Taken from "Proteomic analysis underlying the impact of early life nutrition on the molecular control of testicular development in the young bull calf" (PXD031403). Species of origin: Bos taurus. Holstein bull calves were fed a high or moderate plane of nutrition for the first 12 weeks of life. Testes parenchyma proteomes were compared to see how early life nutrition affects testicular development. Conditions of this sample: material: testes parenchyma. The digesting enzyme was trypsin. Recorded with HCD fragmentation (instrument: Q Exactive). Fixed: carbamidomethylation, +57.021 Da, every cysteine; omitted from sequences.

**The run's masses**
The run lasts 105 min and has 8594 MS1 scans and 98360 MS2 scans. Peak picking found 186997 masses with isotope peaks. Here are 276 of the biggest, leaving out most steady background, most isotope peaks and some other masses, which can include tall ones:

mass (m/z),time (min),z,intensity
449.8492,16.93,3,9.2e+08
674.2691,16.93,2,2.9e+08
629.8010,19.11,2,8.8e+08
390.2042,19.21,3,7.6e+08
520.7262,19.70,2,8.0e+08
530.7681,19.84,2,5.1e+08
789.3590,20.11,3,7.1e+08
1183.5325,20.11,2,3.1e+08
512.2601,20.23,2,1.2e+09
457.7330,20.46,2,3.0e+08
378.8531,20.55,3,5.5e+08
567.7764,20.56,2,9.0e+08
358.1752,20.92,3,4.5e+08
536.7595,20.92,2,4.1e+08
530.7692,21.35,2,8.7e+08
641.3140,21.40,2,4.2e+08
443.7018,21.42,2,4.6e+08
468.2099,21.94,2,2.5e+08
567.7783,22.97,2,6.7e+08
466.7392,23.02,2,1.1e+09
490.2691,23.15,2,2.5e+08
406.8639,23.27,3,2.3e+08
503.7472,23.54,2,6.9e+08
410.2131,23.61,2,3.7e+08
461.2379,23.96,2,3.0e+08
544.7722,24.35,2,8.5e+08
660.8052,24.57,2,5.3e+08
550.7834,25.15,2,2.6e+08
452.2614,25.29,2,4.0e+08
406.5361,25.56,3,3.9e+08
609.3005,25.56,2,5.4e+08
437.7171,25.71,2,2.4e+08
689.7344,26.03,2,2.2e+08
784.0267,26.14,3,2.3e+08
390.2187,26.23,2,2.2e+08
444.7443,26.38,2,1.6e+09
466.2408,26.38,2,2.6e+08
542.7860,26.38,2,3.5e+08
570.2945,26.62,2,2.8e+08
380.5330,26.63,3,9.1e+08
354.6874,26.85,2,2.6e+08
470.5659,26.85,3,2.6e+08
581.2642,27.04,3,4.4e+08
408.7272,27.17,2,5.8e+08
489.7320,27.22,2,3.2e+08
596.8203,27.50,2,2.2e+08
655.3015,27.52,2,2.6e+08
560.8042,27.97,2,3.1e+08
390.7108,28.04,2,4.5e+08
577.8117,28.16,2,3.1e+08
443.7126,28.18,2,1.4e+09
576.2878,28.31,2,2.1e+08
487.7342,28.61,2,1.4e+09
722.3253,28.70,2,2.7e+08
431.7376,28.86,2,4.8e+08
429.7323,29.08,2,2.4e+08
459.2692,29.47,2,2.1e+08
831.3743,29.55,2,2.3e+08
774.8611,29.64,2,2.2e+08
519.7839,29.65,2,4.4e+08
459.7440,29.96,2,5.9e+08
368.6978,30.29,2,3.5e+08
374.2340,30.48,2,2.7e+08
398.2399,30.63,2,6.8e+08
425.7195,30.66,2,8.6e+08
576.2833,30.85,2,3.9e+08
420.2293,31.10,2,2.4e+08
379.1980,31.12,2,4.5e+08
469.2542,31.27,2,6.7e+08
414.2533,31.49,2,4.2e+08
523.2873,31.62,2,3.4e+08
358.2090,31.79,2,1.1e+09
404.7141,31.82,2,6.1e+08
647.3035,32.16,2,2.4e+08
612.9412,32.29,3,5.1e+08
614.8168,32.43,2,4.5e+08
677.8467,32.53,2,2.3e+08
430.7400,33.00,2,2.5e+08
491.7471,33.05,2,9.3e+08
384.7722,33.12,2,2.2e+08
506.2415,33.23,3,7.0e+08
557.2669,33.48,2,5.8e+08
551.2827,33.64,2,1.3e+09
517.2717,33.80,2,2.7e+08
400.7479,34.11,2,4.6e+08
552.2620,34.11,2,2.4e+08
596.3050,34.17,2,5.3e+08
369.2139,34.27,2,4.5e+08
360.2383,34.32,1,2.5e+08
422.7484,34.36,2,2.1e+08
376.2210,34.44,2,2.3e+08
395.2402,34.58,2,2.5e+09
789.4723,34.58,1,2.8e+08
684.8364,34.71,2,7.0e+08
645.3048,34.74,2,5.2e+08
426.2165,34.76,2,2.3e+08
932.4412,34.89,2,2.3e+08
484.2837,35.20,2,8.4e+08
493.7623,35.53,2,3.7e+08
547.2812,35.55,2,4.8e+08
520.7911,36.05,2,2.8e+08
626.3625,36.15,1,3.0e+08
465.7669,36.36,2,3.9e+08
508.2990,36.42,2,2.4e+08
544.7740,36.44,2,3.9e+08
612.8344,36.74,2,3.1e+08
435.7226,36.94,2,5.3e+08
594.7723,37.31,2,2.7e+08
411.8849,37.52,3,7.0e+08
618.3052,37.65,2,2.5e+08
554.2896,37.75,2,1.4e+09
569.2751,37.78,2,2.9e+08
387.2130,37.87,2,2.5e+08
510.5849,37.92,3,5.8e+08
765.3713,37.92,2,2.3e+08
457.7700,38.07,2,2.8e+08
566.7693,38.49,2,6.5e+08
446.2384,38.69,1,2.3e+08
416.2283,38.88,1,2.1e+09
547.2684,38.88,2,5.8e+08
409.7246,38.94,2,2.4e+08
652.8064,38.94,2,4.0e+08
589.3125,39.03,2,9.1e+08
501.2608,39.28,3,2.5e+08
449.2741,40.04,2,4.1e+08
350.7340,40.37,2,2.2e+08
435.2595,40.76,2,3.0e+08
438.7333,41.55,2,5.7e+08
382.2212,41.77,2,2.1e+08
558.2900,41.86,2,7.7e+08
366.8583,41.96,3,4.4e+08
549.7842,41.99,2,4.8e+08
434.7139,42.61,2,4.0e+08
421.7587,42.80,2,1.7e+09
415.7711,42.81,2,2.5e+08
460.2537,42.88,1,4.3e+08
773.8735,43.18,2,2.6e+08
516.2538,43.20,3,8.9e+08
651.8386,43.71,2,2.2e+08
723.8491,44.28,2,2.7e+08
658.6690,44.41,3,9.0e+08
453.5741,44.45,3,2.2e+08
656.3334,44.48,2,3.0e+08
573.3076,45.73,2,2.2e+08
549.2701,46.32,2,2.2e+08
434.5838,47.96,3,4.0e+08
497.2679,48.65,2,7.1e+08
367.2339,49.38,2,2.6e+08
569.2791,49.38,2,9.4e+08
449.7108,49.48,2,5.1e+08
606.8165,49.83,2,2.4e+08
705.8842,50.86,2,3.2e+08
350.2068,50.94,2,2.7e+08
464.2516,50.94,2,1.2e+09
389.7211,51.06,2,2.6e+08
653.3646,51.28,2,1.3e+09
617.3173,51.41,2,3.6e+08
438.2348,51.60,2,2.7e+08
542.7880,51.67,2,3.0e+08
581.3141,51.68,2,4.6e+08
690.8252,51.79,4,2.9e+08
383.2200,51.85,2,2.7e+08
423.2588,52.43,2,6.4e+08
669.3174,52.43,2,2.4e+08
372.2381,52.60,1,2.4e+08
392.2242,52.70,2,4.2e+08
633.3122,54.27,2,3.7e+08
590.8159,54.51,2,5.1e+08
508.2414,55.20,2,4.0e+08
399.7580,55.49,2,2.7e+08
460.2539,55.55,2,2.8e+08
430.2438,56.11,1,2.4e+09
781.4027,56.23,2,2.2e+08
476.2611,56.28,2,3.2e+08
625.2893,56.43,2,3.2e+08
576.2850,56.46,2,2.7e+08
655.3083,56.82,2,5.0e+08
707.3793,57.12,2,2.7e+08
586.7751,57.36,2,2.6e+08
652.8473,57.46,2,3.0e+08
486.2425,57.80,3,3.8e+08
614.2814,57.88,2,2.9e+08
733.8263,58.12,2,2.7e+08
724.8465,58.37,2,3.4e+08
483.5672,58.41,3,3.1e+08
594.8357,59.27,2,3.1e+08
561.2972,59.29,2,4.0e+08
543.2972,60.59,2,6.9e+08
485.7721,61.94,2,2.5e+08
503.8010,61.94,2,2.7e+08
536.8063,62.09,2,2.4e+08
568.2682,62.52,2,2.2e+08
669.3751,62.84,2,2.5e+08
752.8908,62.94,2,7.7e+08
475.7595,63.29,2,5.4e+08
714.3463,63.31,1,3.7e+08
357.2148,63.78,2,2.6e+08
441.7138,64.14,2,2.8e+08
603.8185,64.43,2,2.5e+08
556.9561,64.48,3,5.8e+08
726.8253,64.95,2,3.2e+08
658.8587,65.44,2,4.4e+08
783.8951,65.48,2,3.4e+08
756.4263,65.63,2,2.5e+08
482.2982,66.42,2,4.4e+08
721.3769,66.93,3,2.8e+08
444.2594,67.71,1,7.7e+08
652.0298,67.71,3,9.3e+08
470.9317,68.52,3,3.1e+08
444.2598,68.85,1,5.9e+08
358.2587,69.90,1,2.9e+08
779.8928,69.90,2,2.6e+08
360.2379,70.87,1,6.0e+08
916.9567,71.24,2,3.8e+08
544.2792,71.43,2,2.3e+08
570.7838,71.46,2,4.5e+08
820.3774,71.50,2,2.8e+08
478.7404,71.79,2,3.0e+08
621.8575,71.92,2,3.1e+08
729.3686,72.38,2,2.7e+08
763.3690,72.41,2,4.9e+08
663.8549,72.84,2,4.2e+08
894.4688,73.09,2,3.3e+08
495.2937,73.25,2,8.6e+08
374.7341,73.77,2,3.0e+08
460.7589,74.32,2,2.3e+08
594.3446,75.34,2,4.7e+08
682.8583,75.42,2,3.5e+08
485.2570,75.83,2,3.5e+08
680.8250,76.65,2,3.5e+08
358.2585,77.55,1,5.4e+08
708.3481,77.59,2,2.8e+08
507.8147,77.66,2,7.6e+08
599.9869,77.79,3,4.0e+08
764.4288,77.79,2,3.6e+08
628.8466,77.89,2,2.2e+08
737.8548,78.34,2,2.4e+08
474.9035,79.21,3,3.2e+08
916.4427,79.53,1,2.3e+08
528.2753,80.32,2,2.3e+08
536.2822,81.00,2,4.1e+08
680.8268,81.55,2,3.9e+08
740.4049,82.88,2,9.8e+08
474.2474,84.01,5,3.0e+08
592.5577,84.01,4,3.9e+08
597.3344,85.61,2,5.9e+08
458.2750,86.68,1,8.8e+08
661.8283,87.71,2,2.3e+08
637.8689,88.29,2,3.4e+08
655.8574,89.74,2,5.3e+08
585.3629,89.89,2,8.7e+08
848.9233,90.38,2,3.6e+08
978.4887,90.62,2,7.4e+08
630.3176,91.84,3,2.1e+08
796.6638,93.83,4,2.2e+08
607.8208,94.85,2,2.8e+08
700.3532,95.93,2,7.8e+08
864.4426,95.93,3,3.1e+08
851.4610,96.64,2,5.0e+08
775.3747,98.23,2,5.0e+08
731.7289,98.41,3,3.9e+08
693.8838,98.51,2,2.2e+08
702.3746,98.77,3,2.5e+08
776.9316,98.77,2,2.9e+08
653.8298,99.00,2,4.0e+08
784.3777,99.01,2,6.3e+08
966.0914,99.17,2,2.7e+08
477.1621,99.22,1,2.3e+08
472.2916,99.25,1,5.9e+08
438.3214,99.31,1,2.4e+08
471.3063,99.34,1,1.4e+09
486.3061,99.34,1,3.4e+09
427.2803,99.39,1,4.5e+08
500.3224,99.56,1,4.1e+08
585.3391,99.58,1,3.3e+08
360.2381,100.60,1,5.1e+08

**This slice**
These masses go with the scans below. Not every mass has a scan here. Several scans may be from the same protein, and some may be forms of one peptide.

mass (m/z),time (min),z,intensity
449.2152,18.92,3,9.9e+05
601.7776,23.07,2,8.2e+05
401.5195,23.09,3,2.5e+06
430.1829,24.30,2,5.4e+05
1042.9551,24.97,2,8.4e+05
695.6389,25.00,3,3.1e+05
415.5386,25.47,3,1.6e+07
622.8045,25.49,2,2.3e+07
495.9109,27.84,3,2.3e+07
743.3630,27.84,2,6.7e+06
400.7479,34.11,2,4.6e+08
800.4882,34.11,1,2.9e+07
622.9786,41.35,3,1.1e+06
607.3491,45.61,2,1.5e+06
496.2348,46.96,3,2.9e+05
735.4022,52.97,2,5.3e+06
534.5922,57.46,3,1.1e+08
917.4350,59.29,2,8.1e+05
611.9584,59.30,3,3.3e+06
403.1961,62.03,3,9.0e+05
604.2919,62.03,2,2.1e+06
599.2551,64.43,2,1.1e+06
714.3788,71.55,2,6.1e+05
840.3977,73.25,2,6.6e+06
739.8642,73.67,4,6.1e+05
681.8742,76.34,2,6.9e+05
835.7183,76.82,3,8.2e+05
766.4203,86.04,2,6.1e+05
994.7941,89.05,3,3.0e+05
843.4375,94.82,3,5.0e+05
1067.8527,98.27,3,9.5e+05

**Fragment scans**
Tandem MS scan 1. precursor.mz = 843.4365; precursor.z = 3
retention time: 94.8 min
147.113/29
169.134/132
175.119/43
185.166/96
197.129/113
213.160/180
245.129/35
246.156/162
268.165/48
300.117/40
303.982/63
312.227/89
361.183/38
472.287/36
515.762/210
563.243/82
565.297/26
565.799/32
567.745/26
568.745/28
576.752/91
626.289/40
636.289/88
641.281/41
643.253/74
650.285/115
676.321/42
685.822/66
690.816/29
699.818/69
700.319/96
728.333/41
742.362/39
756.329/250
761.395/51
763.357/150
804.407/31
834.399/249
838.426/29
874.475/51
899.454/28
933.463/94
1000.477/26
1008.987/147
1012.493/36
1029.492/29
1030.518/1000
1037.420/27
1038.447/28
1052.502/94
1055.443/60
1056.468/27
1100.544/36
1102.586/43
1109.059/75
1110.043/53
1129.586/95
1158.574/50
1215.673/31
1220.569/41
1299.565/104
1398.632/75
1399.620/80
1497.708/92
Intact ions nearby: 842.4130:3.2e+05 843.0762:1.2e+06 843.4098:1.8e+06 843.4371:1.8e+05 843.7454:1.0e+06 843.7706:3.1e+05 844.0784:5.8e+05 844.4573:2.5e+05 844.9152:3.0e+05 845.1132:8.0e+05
Matched peaks: y1+ at 175.119, y11+ at 1220.569, y18++ at 1008.987, y19++ at 1052.502, y20++ at 1109.059, y21++ at 1158.574, b2+ at 213.160, b3+ at 312.227, y2-NH3+ at 245.129, y18-NH3++ at 1000.477, y20-NH3++ at 1100.544, a2+ at 185.166
Rank 1: VLVLSPDTLQLEHTFSVGQDSSR
Conf.: 90%
Source protein: Rho guanine nucleotide exchange factor 17 (ARHGEF17, E1BP14)

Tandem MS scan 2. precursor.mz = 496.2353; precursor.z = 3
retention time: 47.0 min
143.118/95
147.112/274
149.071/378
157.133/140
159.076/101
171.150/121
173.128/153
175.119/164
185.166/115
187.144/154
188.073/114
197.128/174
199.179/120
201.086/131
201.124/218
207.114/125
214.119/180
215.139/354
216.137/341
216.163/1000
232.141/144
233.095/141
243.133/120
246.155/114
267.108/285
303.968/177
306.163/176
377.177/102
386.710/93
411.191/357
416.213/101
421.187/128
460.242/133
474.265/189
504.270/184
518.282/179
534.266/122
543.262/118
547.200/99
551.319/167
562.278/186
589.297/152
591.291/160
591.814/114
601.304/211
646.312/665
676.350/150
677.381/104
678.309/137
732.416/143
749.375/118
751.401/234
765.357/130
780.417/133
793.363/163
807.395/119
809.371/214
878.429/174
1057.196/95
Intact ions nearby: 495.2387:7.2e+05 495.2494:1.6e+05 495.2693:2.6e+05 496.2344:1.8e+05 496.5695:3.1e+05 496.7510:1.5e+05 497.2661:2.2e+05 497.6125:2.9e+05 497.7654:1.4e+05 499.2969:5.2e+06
Matched peaks: y1+ at 175.119, y2+ at 232.141, y4+ at 474.265, y5+ at 589.297, y6+ at 646.312, y7+ at 809.371, y11++ at 562.278, b2+ at 267.108, b4+ at 421.187, b5+ at 534.266, b6+ at 591.291, b7+ at 678.309
Rank 1: HEPGLGSYGDELGR
Conf.: 99%
Source protein: Hypermethylated in cancer 1 protein (HIC1, F1ML16)

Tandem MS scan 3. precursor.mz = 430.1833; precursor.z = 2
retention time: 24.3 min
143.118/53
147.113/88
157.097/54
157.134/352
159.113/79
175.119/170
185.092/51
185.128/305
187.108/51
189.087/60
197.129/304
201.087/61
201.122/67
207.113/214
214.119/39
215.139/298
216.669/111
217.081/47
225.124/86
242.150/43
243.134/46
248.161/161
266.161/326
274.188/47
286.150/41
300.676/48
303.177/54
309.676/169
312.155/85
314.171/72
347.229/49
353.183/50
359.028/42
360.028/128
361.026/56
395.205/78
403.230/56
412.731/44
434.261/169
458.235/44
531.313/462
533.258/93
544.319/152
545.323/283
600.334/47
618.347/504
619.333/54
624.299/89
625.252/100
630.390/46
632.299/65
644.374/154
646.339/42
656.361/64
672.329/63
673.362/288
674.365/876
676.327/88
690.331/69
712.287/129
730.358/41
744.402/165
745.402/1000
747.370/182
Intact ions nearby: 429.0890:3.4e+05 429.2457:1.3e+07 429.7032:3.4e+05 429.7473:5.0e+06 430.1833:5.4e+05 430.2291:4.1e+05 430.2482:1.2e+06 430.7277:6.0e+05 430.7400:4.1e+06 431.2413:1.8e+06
Matched peaks: y1+ at 175.119, y3+ at 395.205, y5+ at 625.252, y6+ at 712.287, a2+ at 207.113
Rank 1: FSDDGYR
Conf.: 90%
Source protein: Frizzled class receptor 7 (FZD7, F1N4K7)

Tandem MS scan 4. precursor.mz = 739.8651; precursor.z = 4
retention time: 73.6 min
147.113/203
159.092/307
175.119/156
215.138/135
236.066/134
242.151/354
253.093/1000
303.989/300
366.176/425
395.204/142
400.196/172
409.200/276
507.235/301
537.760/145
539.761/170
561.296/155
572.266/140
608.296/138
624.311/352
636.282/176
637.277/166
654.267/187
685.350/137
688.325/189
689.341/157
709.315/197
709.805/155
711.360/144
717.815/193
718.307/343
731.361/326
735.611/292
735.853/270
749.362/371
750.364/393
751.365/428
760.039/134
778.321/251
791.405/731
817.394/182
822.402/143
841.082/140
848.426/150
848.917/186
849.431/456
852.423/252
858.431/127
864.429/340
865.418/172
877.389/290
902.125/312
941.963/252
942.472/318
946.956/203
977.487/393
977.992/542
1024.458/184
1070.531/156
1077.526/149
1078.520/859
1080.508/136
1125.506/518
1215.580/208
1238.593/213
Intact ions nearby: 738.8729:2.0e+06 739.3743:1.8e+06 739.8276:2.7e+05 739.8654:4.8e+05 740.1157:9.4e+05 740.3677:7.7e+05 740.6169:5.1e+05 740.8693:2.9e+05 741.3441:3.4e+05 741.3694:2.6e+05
Matched peaks: y1+ at 175.119, y6+ at 624.311, y8+ at 852.423, y10+ at 1078.520, y10++ at 539.761, y11+ at 1215.580, y11++ at 608.296, y15++ at 791.405, y16++ at 848.917, y18++ at 941.963, y19++ at 977.487, y20++ at 1070.531, y25+++ at 864.429, y26+++ at 902.125, b2+ at 253.093, b3+ at 366.176, b8+ at 817.394, b8++ at 409.200, b10++ at 537.760, b13++ at 688.325, b8-H2O++ at 400.196, b11-H2O++ at 572.266, precursor-NH3++++ at 735.611, immonium W at 159.092, y18++ isotope at 942.472, y19++ isotope at 977.992
Rank 1: DHLAAATHWASVDPAVVHPELN[Deamidated]GAAYSR
Conf.: 90%
Source protein: C-terminal binding protein 1 (CTBP1, A0A3Q1M504)

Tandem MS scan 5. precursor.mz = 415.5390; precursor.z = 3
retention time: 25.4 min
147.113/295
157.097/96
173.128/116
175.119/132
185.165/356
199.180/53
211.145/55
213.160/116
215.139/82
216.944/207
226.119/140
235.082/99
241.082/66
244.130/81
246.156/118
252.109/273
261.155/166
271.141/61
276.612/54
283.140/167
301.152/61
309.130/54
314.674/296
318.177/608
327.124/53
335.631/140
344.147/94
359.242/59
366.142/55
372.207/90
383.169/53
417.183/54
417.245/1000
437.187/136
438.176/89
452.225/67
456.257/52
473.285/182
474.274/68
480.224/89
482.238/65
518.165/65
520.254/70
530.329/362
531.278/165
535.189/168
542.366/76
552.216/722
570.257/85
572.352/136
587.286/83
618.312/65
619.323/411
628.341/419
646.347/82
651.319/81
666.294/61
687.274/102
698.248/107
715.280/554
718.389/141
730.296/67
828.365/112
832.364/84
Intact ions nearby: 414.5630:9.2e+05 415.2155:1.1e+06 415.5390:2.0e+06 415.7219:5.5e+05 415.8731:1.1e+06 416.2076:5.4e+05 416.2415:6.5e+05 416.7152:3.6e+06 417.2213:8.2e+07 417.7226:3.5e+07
Matched peaks: y1+ at 147.113, y2+ at 261.155, y3+ at 318.177, y4+ at 417.245, y5+ at 530.329, b2+ at 252.109, b3+ at 309.130, b4+ at 437.187, b5+ at 552.216, b5++ at 276.612, b6+ at 715.280, b7+ at 828.365, y2-NH3+ at 244.130, y3-NH3+ at 301.152, b2-NH3+ at 235.082, b5-NH3+ at 535.189, b6-NH3+ at 698.248, VG internal at 157.097, LV-CO internal at 185.165, LV internal at 213.160, VGN internal at 271.141, HGQD internal at 438.176
Rank 1: NHGQDYLVGNK
Conf.: 99%
Source protein: Glutathione S-transferase A2 (GSTA2, O18879)

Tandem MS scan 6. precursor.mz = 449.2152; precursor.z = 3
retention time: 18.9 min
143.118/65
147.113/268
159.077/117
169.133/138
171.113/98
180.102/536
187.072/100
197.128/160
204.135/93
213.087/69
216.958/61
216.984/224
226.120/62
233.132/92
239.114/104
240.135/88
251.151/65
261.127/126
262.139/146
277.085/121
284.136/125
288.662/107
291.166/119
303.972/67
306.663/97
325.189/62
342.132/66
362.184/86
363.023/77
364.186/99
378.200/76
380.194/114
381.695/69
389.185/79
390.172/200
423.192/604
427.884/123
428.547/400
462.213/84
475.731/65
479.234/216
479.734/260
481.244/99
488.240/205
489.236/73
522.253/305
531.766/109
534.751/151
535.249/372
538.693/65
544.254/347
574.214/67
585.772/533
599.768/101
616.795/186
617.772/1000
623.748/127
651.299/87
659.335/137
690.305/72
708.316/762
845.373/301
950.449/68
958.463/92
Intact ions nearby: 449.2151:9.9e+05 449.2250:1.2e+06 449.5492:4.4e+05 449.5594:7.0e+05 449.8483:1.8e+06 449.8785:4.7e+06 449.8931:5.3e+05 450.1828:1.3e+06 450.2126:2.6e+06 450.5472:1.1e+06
Matched peaks: y1+ at 147.113, y2+ at 262.139, y4+ at 488.240, y8++ at 479.234, b2+ at 261.127, b3+ at 389.185, y6-H2O++ at 364.186, y9-NH3++ at 534.751, b2-CH4SO+ at 197.128, b3-CH4SO+ at 325.189, a2+ at 233.132, precursor-CH4SO+++ at 427.884, y8++ isotope at 479.734
Rank 1: M[Oxidation]LQPDEKPEDK
Conf.: 90%
Source protein: NAD(P)(+)--arginine ADP-ribosyltransferase (ART3, A0AAF6DM57)
Likely interfering peptide: LM[Oxidation]ELHGEGSSSGK (3+), giving y2+ at 204.135, y3+ at 291.166, y4+ at 378.200, b3+ at 390.172, y6+ at 522.253, y7+ at 651.299, y8+ at 708.316, y9+ at 845.373, y10+ at 958.463

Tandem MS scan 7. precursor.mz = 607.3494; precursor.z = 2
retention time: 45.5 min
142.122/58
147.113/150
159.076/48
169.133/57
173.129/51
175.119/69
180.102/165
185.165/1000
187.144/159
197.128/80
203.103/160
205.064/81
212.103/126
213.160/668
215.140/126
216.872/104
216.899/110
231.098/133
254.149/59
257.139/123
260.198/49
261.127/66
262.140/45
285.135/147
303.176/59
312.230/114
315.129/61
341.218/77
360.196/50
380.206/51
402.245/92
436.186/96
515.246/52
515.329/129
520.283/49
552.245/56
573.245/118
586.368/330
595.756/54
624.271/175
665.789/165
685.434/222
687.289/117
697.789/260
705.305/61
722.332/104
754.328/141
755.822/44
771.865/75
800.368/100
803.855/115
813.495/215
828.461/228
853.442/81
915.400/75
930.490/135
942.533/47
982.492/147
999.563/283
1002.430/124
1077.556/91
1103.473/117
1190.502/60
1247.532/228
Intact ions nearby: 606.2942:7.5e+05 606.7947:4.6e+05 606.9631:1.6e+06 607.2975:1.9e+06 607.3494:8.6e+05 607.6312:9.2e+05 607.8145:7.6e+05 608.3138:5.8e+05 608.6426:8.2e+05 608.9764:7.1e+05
Matched peaks: y1+ at 175.119, y2+ at 303.176, y3+ at 402.245, y4+ at 515.329, y5+ at 586.368, y6+ at 685.434, y7+ at 813.495, y8+ at 942.533, y9+ at 999.563, b2+ at 215.140, b2-H2O+ at 197.128, b3-H2O+ at 254.149, a2+ at 187.144, GEQ internal at 315.129, LVQ internal at 341.218
Rank 1: LTGEQVALVQR
Conf.: 99%
Source protein: Ribosome biogenesis protein BOP1 (BOP1, A0AAA9RTS3)
Likely interfering peptide: VIVLM[Oxidation]GSTSDLNHCEK (3+), giving y1+ at 147.113, b2+ at 213.160, b3+ at 312.230, y3+ at 436.186, y4+ at 573.245, y5+ at 687.289, y6+ at 800.368, y7+ at 915.400, y8+ at 1002.430, y9+ at 1103.473, y10+ at 1190.502, y11+ at 1247.532

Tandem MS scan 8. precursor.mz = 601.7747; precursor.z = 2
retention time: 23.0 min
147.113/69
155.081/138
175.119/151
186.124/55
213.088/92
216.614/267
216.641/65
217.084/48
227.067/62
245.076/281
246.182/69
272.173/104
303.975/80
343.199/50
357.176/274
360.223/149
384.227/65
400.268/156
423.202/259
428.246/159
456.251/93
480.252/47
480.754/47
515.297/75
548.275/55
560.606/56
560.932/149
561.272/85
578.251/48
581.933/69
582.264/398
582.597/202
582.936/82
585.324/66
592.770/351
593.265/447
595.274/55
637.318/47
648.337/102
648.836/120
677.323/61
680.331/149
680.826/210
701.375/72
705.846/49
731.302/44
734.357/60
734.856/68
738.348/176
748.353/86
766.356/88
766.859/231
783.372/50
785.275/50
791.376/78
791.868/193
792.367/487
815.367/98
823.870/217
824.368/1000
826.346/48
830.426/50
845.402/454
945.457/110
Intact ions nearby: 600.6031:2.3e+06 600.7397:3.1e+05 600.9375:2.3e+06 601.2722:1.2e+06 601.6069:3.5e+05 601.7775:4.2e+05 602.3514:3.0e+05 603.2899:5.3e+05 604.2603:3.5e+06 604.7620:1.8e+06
Matched peaks: y1+ at 175.119, y2+ at 272.173, y3+ at 400.268, y4+ at 515.297, y5+ at 701.375, y6+ at 830.426, y7+ at 945.457, b6-H2O+ at 785.275, precursor-H2O++ at 592.770, precursor-NH3++ at 593.265
Rank 1: QEDEWDKPR
Conf.: 99%
Source protein: Prolyl 4-hydroxylase subunit alpha-1 (P4HA1, Q1RMU3)

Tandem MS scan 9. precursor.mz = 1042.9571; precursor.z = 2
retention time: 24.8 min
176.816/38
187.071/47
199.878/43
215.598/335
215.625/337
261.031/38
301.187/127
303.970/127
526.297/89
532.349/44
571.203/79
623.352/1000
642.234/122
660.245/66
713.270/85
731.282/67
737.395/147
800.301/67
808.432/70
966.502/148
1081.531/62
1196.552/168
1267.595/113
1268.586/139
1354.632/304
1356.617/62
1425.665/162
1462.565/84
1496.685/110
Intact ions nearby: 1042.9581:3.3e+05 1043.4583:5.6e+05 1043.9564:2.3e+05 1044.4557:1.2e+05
Matched peaks: y3+ at 301.187, y6+ at 526.297, y7+ at 623.352, y8+ at 737.395, y9+ at 808.432, y11+ at 966.502, y12+ at 1081.531, y13+ at 1196.552, y14+ at 1267.595, y15+ at 1354.632, y16+ at 1425.665, y17+ at 1496.685, b7+ at 660.245, b8+ at 731.282, b16+ at 1462.565, b6-H2O+ at 571.203, b7-H2O+ at 642.234, b8-H2O+ at 713.270, b9-H2O+ at 800.301, EG internal at 187.071
Rank 1: SEGEGEAASADDGTANPPGAGPK
Conf.: 99%
Source protein: BRISC and BRCA1-A complex member 1 (BABAM1, Q08E57)

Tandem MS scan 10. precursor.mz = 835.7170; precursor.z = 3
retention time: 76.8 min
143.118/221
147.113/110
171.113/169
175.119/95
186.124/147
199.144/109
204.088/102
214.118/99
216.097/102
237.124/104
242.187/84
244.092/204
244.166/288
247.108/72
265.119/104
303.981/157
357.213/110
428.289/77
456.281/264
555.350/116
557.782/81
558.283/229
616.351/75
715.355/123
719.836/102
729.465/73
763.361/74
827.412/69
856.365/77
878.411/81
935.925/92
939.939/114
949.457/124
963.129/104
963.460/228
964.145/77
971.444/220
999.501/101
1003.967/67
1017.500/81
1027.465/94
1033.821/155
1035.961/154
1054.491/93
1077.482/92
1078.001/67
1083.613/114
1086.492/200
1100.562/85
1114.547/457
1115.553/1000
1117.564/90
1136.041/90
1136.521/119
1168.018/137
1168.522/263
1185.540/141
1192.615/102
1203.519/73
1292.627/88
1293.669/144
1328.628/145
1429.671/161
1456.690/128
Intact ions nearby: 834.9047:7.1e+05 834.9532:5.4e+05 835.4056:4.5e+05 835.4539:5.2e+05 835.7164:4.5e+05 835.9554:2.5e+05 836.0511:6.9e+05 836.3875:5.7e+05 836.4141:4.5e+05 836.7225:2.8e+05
Matched peaks: y1+ at 175.119, y7+ at 949.457, y10+ at 1292.627, y11+ at 1429.671, y11++ at 715.355, y13++ at 878.411, y14++ at 935.925, y15++ at 971.444, y16++ at 1035.961, y17++ at 1086.492, y18++ at 1168.018, b2+ at 171.113, y16-CH4SO++ at 1003.967, y16-NH3++ at 1027.465, y17-CH4SO++ at 1054.491, y17-H2O++ at 1077.482, a2+ at 143.118, y18++ isotope at 1168.522
Rank 1: VAYTEADYYHTELWM[Oxidation]EQALR
Conf.: 99%
Source protein: Prolyl 4-hydroxylase subunit alpha-1 (P4HA1, Q1RMU3)

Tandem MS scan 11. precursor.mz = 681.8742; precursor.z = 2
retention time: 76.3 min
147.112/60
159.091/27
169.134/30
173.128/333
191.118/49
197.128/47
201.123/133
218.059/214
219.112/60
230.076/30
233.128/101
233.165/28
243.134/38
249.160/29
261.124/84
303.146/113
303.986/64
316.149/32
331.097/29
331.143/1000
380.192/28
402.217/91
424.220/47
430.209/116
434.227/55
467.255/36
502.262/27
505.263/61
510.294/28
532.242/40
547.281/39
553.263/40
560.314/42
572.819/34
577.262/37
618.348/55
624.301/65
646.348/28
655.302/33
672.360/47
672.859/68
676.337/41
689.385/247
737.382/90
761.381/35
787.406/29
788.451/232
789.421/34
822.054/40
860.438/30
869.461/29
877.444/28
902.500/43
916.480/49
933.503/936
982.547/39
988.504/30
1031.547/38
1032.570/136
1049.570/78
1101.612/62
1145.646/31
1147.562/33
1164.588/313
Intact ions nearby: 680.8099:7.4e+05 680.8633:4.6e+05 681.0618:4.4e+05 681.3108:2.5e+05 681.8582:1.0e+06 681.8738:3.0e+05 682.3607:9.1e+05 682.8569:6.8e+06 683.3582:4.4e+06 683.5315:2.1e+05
Matched peaks: y1+ at 147.112, y5+ at 676.337, y6+ at 789.421, y7+ at 902.500, y8+ at 1031.547, y9++ at 572.819, y10++ at 646.348, b2+ at 219.112, a2+ at 191.118, precursor-H2O++ at 672.859
Rank 1: AFLEILHTYQK
Conf.: 90%
Source protein: Paired amphipathic helix protein Sin3a (SIN3A, F1MTR3)
Likely interfering peptide: TVDNFVALATGEK (2+), giving b2+ at 201.123, b3+ at 316.149, y5+ at 505.263, b5+ at 577.262, y8+ at 788.451, y11+ at 1164.588

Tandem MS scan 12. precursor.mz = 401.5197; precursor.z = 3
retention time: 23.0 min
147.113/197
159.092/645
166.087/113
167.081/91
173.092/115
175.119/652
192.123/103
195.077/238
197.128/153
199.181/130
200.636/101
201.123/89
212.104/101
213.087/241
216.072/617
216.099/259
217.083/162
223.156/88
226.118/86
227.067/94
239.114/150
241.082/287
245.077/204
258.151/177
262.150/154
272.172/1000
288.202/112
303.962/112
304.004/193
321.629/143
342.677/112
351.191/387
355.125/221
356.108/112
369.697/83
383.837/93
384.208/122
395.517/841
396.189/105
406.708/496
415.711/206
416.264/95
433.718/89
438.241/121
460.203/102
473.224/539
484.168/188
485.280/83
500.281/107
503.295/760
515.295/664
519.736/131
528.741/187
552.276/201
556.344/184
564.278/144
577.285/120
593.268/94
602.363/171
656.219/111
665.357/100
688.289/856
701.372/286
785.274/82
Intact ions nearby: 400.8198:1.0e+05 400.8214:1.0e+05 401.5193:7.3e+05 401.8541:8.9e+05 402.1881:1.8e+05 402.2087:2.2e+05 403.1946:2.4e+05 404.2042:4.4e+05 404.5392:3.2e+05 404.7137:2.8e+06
Same neutral mass as scan 8, at another charge and at about the same time. Recurring here: scan 8's y1+, y2+, y4+ and y5+.
Matched peaks: y1+ at 175.119, y2+ at 272.172, y3++ at 200.636, y4+ at 515.295, y4++ at 258.151, y5+ at 701.372, y5++ at 351.191, y6++ at 415.711, y7++ at 473.224, y3-NH3++ at 192.123, y5-NH3++ at 342.677, y6-H2O++ at 406.708, y8-H2O++ at 528.741, b2-NH3+ at 241.082, b3-H2O+ at 355.125, b3-NH3+ at 356.108, b4-H2O+ at 484.168, b6-H2O+ at 785.274, precursor-H2O+++ at 395.517, ED-CO internal at 217.083, ED-H2O internal at 227.067, ED internal at 245.077, immonium W at 159.092
Rank 1: QEDEWDKPR
Conf.: 99%
Source protein: Prolyl 4-hydroxylase subunit alpha-1 (P4HA1, Q1RMU3)

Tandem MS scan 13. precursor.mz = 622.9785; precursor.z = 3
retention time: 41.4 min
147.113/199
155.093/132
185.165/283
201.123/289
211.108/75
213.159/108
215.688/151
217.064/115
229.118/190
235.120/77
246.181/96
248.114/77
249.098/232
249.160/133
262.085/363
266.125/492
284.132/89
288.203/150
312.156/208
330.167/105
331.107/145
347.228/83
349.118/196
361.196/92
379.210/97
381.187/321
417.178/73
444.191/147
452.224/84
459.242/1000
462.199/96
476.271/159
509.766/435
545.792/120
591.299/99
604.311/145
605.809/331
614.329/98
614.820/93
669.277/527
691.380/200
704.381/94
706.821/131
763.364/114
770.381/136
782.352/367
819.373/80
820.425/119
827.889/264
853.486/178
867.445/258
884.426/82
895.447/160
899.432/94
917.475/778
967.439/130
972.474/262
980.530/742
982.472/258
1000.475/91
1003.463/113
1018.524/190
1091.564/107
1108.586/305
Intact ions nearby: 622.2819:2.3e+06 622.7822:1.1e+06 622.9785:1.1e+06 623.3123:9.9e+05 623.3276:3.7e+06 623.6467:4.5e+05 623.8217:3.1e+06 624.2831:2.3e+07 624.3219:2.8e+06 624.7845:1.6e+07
Matched peaks: y9+ at 972.474, y13++ at 706.821, y14++ at 763.364, y15++ at 827.889, y16++ at 884.426, b2+ at 213.159, b8+ at 895.447, y5-H2O+ at 614.329, y15-NH3++ at 819.373, a2+ at 185.165
Rank 1: VLELSESHPAN[Deamidated]GEQTVR
Conf.: 60%
Source protein: Platelet-derived growth factor receptor beta (PDGFRB, F1N759), if the peptide is right

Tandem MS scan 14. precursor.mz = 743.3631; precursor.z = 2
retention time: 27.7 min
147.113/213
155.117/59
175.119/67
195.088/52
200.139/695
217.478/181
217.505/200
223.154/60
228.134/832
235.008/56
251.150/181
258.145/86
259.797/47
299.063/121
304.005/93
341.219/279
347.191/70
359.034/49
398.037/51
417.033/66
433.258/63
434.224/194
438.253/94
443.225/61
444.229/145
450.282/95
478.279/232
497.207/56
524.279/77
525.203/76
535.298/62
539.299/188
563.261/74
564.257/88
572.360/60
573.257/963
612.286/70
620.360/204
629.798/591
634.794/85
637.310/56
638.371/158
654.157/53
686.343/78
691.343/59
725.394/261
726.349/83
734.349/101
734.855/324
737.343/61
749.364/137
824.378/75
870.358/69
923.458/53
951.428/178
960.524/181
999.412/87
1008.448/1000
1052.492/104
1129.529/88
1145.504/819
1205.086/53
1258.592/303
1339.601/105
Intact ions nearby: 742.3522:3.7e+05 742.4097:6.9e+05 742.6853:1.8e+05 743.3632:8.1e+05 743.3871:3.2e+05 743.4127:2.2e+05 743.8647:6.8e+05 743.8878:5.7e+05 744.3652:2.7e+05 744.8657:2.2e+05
Matched peaks: y1+ at 147.113, y3+ at 347.191, y4+ at 434.224, y5+ at 563.261, y7+ at 749.364, y9+ at 951.428, y10+ at 1008.448, y11+ at 1145.504, y11++ at 573.257, y12+ at 1258.592, y12++ at 629.798, y13++ at 686.343, b2+ at 228.134, b3+ at 341.219, b4+ at 478.279, b5+ at 535.298, b8+ at 824.378, b9+ at 923.458, b10+ at 1052.492, b13+ at 1339.601, y2-H2O+ at 258.145, y11-H2O++ at 564.257, a2+ at 200.139, a4+ at 450.282, precursor-H2O++ at 734.349, precursor-NH3++ at 734.855, HG internal at 195.088, IH-CO internal at 223.154, IH internal at 251.150
Rank 1: NIIHGSDSVESAEK
Conf.: 99%
Source protein: Nucleoside diphosphate kinase A 2 (NME1-2, P52175) (or a close relative)

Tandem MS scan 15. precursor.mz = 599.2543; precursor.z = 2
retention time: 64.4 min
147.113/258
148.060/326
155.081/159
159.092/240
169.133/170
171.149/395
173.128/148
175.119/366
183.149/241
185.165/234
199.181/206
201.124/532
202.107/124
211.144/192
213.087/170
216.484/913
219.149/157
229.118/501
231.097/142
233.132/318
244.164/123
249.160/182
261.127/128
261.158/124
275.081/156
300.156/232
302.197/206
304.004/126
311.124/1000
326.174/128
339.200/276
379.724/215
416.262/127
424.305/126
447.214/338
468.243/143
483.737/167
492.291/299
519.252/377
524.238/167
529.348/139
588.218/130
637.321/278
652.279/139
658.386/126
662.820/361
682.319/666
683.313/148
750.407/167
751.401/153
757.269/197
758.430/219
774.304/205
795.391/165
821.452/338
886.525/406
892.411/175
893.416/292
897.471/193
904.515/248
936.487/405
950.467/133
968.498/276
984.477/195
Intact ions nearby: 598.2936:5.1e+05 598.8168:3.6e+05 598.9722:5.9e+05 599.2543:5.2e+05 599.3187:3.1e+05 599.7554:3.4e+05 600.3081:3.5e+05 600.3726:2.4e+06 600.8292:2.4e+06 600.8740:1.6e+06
Matched peaks: y1+ at 148.060, y2+ at 311.124, b2+ at 275.081, b5+ at 588.218, b6+ at 774.304, b6-NH3+ at 757.269, immonium W at 159.092
Rank 1: NCAQNWIYE
Conf.: 90%
Source protein: a variant or close relative of Nucleoside diphosphate kinase A 2 (NME1-2, P52175)
Likely interfering peptide: VEAFLITM[Oxidation]EK (2+), giving y1+ at 147.113, b2+ at 229.118, b3+ at 300.156, y4+ at 524.238, y5+ at 637.321, y6+ at 750.407, y7+ at 897.471

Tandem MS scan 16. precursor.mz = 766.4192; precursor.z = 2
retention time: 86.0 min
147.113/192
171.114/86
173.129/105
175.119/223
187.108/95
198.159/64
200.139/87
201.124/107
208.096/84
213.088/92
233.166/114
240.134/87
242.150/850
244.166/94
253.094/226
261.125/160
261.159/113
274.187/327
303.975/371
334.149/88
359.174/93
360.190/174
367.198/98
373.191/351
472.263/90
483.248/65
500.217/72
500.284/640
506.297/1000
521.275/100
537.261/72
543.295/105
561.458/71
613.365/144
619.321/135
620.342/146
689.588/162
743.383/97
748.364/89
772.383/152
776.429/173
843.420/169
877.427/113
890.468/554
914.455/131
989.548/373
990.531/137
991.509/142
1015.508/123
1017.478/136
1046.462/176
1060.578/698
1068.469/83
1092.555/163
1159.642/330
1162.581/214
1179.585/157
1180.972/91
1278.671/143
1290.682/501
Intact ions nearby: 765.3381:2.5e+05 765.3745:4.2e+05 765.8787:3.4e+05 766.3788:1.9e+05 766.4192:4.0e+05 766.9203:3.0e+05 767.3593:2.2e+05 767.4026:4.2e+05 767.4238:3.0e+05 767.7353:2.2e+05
Matched peaks: y1+ at 175.119, y2+ at 274.187, y4+ at 500.284, y5+ at 613.365, y6+ at 776.429, y7+ at 890.468, y8+ at 989.548, y9+ at 1060.578, y10+ at 1159.642, y11+ at 1290.682, b2+ at 242.150, b3+ at 373.191, b4+ at 472.263, b5+ at 543.295, VA internal at 171.114, QMV internal at 359.174
Rank 1: IQMVAVNYIPEVR
Conf.: 99%
Source protein: Dynactin subunit 4 (DCTN4, E1BBI8)

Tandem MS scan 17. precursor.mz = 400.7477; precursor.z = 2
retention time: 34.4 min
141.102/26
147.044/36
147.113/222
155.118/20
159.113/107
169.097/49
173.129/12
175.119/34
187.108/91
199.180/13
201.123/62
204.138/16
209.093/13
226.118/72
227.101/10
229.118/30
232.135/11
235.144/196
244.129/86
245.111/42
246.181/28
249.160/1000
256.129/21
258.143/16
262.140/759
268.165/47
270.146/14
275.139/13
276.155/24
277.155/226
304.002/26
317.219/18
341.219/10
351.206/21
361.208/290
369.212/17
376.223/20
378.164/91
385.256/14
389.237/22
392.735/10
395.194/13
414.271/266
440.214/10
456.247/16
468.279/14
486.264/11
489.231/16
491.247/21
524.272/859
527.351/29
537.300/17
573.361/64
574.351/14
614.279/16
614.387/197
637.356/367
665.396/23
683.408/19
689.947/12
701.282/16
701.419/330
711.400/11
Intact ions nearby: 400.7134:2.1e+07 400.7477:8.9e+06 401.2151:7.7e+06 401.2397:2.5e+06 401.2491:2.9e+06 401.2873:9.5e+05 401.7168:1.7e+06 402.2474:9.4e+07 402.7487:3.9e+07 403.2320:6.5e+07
Matched peaks: y1+ at 147.113, y2+ at 246.181, y3+ at 317.219, y4+ at 414.271, y5+ at 527.351, y6+ at 614.387, y7+ at 701.419, b2+ at 187.108, y7-H2O+ at 683.408, b2-H2O+ at 169.097, b3-H2O+ at 256.129, b4-H2O+ at 369.212, b6-H2O+ at 537.300, a2+ at 159.113, PAV internal at 268.165
Rank 1: VSSLPAVK
Conf.: 99%
Source protein: Glutathione S-transferase A2 (GSTA2, O18879)

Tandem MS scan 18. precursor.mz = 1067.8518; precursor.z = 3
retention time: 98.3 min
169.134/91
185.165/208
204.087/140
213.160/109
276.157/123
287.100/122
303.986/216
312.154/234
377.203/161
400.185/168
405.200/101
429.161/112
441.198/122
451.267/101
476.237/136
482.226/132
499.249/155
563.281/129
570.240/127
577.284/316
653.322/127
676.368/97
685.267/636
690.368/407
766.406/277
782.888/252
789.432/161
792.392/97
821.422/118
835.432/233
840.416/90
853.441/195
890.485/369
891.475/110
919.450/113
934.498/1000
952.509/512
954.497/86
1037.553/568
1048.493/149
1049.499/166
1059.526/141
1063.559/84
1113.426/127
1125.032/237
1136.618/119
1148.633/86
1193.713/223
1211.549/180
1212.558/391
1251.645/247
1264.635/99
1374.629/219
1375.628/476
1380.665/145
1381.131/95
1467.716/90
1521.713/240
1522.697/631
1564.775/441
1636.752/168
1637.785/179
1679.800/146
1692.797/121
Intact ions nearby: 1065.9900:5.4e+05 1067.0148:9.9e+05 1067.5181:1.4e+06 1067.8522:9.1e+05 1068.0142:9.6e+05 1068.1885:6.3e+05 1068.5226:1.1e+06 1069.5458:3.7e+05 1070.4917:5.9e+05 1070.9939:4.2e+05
Matched peaks: y2+ at 276.157, y3+ at 405.200, y4+ at 476.237, y5+ at 577.284, y6+ at 690.368, y7+ at 789.432, y8+ at 890.485, y9+ at 1037.553, y10+ at 1136.618, y11+ at 1251.645, y12+ at 1380.665, y13+ at 1467.716, y14+ at 1564.775, y14++ at 782.888, y15+ at 1679.800, y15++ at 840.416, y20++ at 1125.032, y25++ at 1375.628, b4+ at 451.267, b6+ at 653.322, b7+ at 766.406, b8+ at 853.441, b9+ at 952.509, b11+ at 1148.633, b15+ at 1636.752, b8-H2O+ at 835.432, b9-H2O+ at 934.498, VL-CO internal at 185.165, VL internal at 213.160, PVD internal at 312.154, EDPS internal at 429.161, PVDE internal at 441.198, PVDEE internal at 570.240, PVDEED internal at 685.267
Rank 1: ISHLSDLSVPVDEEDPSEDVFTVLTAEEK with an M+1 precursor
Conf.: 99%
Source protein: Pseudouridylate synthase 7 homolog (PUS7, Q08DI8)

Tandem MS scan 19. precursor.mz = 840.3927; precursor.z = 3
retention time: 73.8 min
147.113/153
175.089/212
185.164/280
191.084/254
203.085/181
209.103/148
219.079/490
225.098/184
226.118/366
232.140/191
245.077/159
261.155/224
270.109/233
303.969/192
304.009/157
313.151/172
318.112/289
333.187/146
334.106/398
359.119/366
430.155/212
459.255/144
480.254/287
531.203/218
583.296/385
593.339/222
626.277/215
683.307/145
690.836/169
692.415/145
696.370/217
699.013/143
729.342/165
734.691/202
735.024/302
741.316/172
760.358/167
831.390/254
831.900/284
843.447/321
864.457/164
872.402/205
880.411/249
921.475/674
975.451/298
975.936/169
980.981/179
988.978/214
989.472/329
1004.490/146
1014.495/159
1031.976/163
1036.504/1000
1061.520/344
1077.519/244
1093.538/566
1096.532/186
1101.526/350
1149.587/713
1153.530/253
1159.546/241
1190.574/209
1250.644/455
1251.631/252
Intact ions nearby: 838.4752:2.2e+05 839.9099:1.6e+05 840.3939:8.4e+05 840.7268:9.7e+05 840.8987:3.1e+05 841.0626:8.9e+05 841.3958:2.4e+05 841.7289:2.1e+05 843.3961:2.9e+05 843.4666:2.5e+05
Matched peaks: y1+ at 147.113, y2+ at 261.155, y5+ at 583.296, y7+ at 843.447, y9+ at 1061.520, y17++ at 980.981, y19++ at 1093.538, b2+ at 219.079, b3+ at 334.106, y15-NH3++ at 872.402, y18-NH3++ at 1036.504, b3-CH4SO+ at 270.109, b7-H2O+ at 741.316, a2+ at 191.084, PQS internal at 313.151
Rank 1: M[Oxidation]ADPQSIQESQNLSMFLANHNK
Conf.: 75%
Could also be: MADPQSIQESQNLSM[Oxidation]FLANHNK (confidence 10%)
Positional isomers that this scan does not fully resolve.
Source protein: Cytoplasmic FMR1-interacting protein (CYFIP1, E1BN47)
Likely interfering peptide: DENATLDGGDVLFTGR (2+), giving y2+ at 232.140, b2+ at 245.077, y3+ at 333.187, b3+ at 359.119, b4+ at 430.155, y4+ at 480.254, b5+ at 531.203, y5+ at 593.339, y8+ at 864.457, y9+ at 921.475, y11+ at 1149.587, y12+ at 1250.644

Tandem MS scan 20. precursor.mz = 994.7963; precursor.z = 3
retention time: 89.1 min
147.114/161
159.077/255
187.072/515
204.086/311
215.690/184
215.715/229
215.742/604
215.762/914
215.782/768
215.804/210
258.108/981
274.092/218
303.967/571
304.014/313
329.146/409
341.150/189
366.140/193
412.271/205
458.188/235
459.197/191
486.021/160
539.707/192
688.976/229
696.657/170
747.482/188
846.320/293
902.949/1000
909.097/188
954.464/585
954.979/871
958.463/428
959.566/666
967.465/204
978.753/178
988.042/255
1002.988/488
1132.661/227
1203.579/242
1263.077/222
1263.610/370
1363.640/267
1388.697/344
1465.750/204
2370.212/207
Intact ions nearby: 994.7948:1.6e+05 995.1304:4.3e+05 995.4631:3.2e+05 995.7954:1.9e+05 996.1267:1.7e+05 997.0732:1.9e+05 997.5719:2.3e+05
Matched peaks: y1+ at 147.114, y6+ at 747.482, y8+ at 959.566, y15++ at 902.949, y16++ at 967.465, y17++ at 1002.988, y23+++ at 909.097, b2+ at 187.072, b3+ at 258.108, b4+ at 329.146, b5+ at 458.188, y16-H2O++ at 958.463, a2+ at 159.077
Rank 1: DAAAEYDELAEPQDFQDDPDIIAFRK
Conf.: 90%
Source protein: Dynactin subunit 4 (DCTN4, E1BBI8)

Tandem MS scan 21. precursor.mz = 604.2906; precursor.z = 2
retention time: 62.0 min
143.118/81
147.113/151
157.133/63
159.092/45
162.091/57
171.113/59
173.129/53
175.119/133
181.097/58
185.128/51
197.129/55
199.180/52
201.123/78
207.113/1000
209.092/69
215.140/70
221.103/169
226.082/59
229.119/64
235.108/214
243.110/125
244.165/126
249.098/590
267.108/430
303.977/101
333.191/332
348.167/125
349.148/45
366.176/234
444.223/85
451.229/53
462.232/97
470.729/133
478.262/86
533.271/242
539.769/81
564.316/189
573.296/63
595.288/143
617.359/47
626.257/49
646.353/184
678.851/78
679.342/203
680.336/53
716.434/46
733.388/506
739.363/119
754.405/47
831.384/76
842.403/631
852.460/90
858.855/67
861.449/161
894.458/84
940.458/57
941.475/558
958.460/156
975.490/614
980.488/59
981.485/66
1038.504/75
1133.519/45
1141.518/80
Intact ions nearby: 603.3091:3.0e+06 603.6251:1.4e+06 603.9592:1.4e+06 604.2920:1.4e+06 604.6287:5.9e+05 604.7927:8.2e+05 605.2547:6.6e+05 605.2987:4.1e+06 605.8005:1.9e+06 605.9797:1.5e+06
Matched peaks: y1+ at 175.119, y3+ at 451.229, y4+ at 564.316, y5+ at 679.342, y6+ at 842.403, y7+ at 941.475, y8++ at 539.769, b2+ at 267.108, b3+ at 366.176, y7-H2O++ at 462.232, b2-H2O+ at 249.098, b3-H2O+ at 348.167, b5-H2O+ at 626.257, precursor-H2O++ at 595.288
Rank 1: EHVYDLFER
Conf.: 99%
Source protein: Spliceosome associated factor 3, U4/U6 recycling protein (SART3, A0ABI0NTJ2)

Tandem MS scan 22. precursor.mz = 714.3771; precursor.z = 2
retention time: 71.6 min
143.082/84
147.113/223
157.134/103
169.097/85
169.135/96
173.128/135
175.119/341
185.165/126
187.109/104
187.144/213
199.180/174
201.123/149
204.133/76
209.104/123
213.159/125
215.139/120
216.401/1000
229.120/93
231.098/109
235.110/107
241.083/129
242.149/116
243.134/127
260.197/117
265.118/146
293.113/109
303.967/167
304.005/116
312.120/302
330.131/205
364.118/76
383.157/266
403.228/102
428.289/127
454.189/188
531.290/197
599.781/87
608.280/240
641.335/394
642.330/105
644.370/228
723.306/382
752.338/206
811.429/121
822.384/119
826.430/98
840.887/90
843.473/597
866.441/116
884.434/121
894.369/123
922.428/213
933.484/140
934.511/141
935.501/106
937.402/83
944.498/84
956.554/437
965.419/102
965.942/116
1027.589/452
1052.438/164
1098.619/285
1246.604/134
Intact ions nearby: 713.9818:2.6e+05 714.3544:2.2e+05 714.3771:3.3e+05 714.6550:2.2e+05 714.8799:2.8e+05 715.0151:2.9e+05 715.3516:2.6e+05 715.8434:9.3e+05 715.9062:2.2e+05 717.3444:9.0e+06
Matched peaks: y1+ at 175.119, y3+ at 403.228, y4+ at 531.290, y5+ at 644.370, y7+ at 843.473, y8+ at 956.554, y9+ at 1027.589, y10+ at 1098.619, b3+ at 330.131, y7-NH3+ at 826.430, y12-NH3++ at 641.335, b2-H2O+ at 241.083, b3-H2O+ at 312.120, b4-H2O+ at 383.157, b5-H2O+ at 454.189, a2+ at 231.098
Rank 1: EEAAALQALQLDR
Conf.: 99%
Source protein: Spliceosome associated factor 3, U4/U6 recycling protein (SART3, A0ABI0NTJ2)

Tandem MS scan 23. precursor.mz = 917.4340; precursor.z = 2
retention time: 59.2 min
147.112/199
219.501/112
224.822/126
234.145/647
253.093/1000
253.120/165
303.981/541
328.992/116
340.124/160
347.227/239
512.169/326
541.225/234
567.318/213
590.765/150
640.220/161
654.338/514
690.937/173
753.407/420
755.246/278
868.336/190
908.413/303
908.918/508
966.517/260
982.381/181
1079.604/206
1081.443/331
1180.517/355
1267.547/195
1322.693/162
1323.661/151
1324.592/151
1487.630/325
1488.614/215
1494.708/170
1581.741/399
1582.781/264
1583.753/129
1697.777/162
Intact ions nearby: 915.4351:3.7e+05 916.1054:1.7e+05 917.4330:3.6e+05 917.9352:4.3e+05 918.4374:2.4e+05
Matched peaks: y1+ at 147.112, y2+ at 234.145, y3+ at 347.227, y5+ at 567.318, y6+ at 654.338, y7+ at 753.407, y9+ at 966.517, y10+ at 1079.604, y12+ at 1322.693, y14+ at 1494.708, y15+ at 1581.741, b2+ at 253.093, b3+ at 340.124, b5+ at 512.169, b6+ at 640.220, b7+ at 755.246, b8+ at 868.336, b9+ at 982.381, b10+ at 1081.443, b10++ at 541.225, b11+ at 1180.517, b11++ at 590.765, b12+ at 1267.547, b13+ at 1324.592, b14+ at 1487.630, precursor-H2O++ at 908.413, precursor-NH3++ at 908.918
Rank 1: HDSGDQDINVVSGYISK
Conf.: 99%
Source protein: 5'-nucleotidase (NT5E, Q05927)

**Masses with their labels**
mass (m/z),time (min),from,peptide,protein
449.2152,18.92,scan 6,M[Oxidation]LQPDEKPEDK,ART3
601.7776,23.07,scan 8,QEDEWDKPR,P4HA1
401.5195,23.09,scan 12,QEDEWDKPR,P4HA1
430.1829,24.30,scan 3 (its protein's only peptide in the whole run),FSDDGYR,FZD7 (rests on one peptide)
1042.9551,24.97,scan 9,SEGEGEAASADDGTANPPGAGPK,BABAM1
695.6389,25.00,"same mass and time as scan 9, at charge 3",SEGEGEAASADDGTANPPGAGPK,BABAM1
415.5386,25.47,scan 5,NHGQDYLVGNK,GSTA2
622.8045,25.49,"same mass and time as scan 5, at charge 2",NHGQDYLVGNK,GSTA2
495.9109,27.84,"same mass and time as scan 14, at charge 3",NIIHGSDSVESAEK,NME1-2 (or a close relative)
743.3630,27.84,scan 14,NIIHGSDSVESAEK,NME1-2 (or a close relative)
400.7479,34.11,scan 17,VSSLPAVK,GSTA2
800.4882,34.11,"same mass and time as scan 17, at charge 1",VSSLPAVK,GSTA2
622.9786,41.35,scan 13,VLELSESHPAN[Deamidated]GEQTVR (uncertain),"PDGFRB, if the peptide is right"
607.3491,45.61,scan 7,LTGEQVALVQR,BOP1
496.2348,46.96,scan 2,HEPGLGSYGDELGR,HIC1
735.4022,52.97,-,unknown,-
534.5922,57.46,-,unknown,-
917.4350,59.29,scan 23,HDSGDQDINVVSGYISK,NT5E
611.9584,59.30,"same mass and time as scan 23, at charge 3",HDSGDQDINVVSGYISK,NT5E
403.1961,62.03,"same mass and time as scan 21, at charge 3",EHVYDLFER,SART3
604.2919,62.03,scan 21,EHVYDLFER,SART3
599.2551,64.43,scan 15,NCAQNWIYE,a variant or close relative of NME1-2
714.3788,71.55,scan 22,EEAAALQALQLDR,SART3
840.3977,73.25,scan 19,M[Oxidation]ADPQSIQESQNLSMFLANHNK (site uncertain),CYFIP1
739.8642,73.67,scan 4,DHLAAATHWASVDPAVVHPELN[Deamidated]GAAYSR,CTBP1
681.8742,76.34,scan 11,AFLEILHTYQK,SIN3A
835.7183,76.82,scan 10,VAYTEADYYHTELWM[Oxidation]EQALR,P4HA1
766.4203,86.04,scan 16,IQMVAVNYIPEVR,DCTN4
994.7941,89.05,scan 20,DAAAEYDELAEPQDFQDDPDIIAFRK,DCTN4
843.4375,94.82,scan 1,VLVLSPDTLQLEHTFSVGQDSSR,ARHGEF17
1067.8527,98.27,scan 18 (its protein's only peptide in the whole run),ISHLSDLSVPVDEEDPSEDVFTVLTAEEK with an M+1 precursor,PUS7 (rests on one peptide)

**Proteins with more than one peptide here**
- Scans 5 and 17: 2 peptides of Glutathione S-transferase A2 (GSTA2, O18879). These scans cover residues 142-152 and 188-195 of its 223 residues.
- Scans 8, 10 and 12: 2 peptides of Prolyl 4-hydroxylase subunit alpha-1 (P4HA1, Q1RMU3). These scans cover residues 173-192 and 328-336 of its 534 residues.
- Scans 14 and 15: 2 peptides of Nucleoside diphosphate kinase A 2 (NME1-2, P52175) or of its close relatives.
- Scans 16 and 20: 2 peptides of Dynactin subunit 4 (DCTN4, E1BBI8). These scans cover residues 305-317 and 378-403 of its 467 residues.
- Scans 21 and 22: 2 peptides of Spliceosome associated factor 3, U4/U6 recycling protein (SART3, A0ABI0NTJ2). These scans cover residues 167-175 and 755-767 of its 965 residues.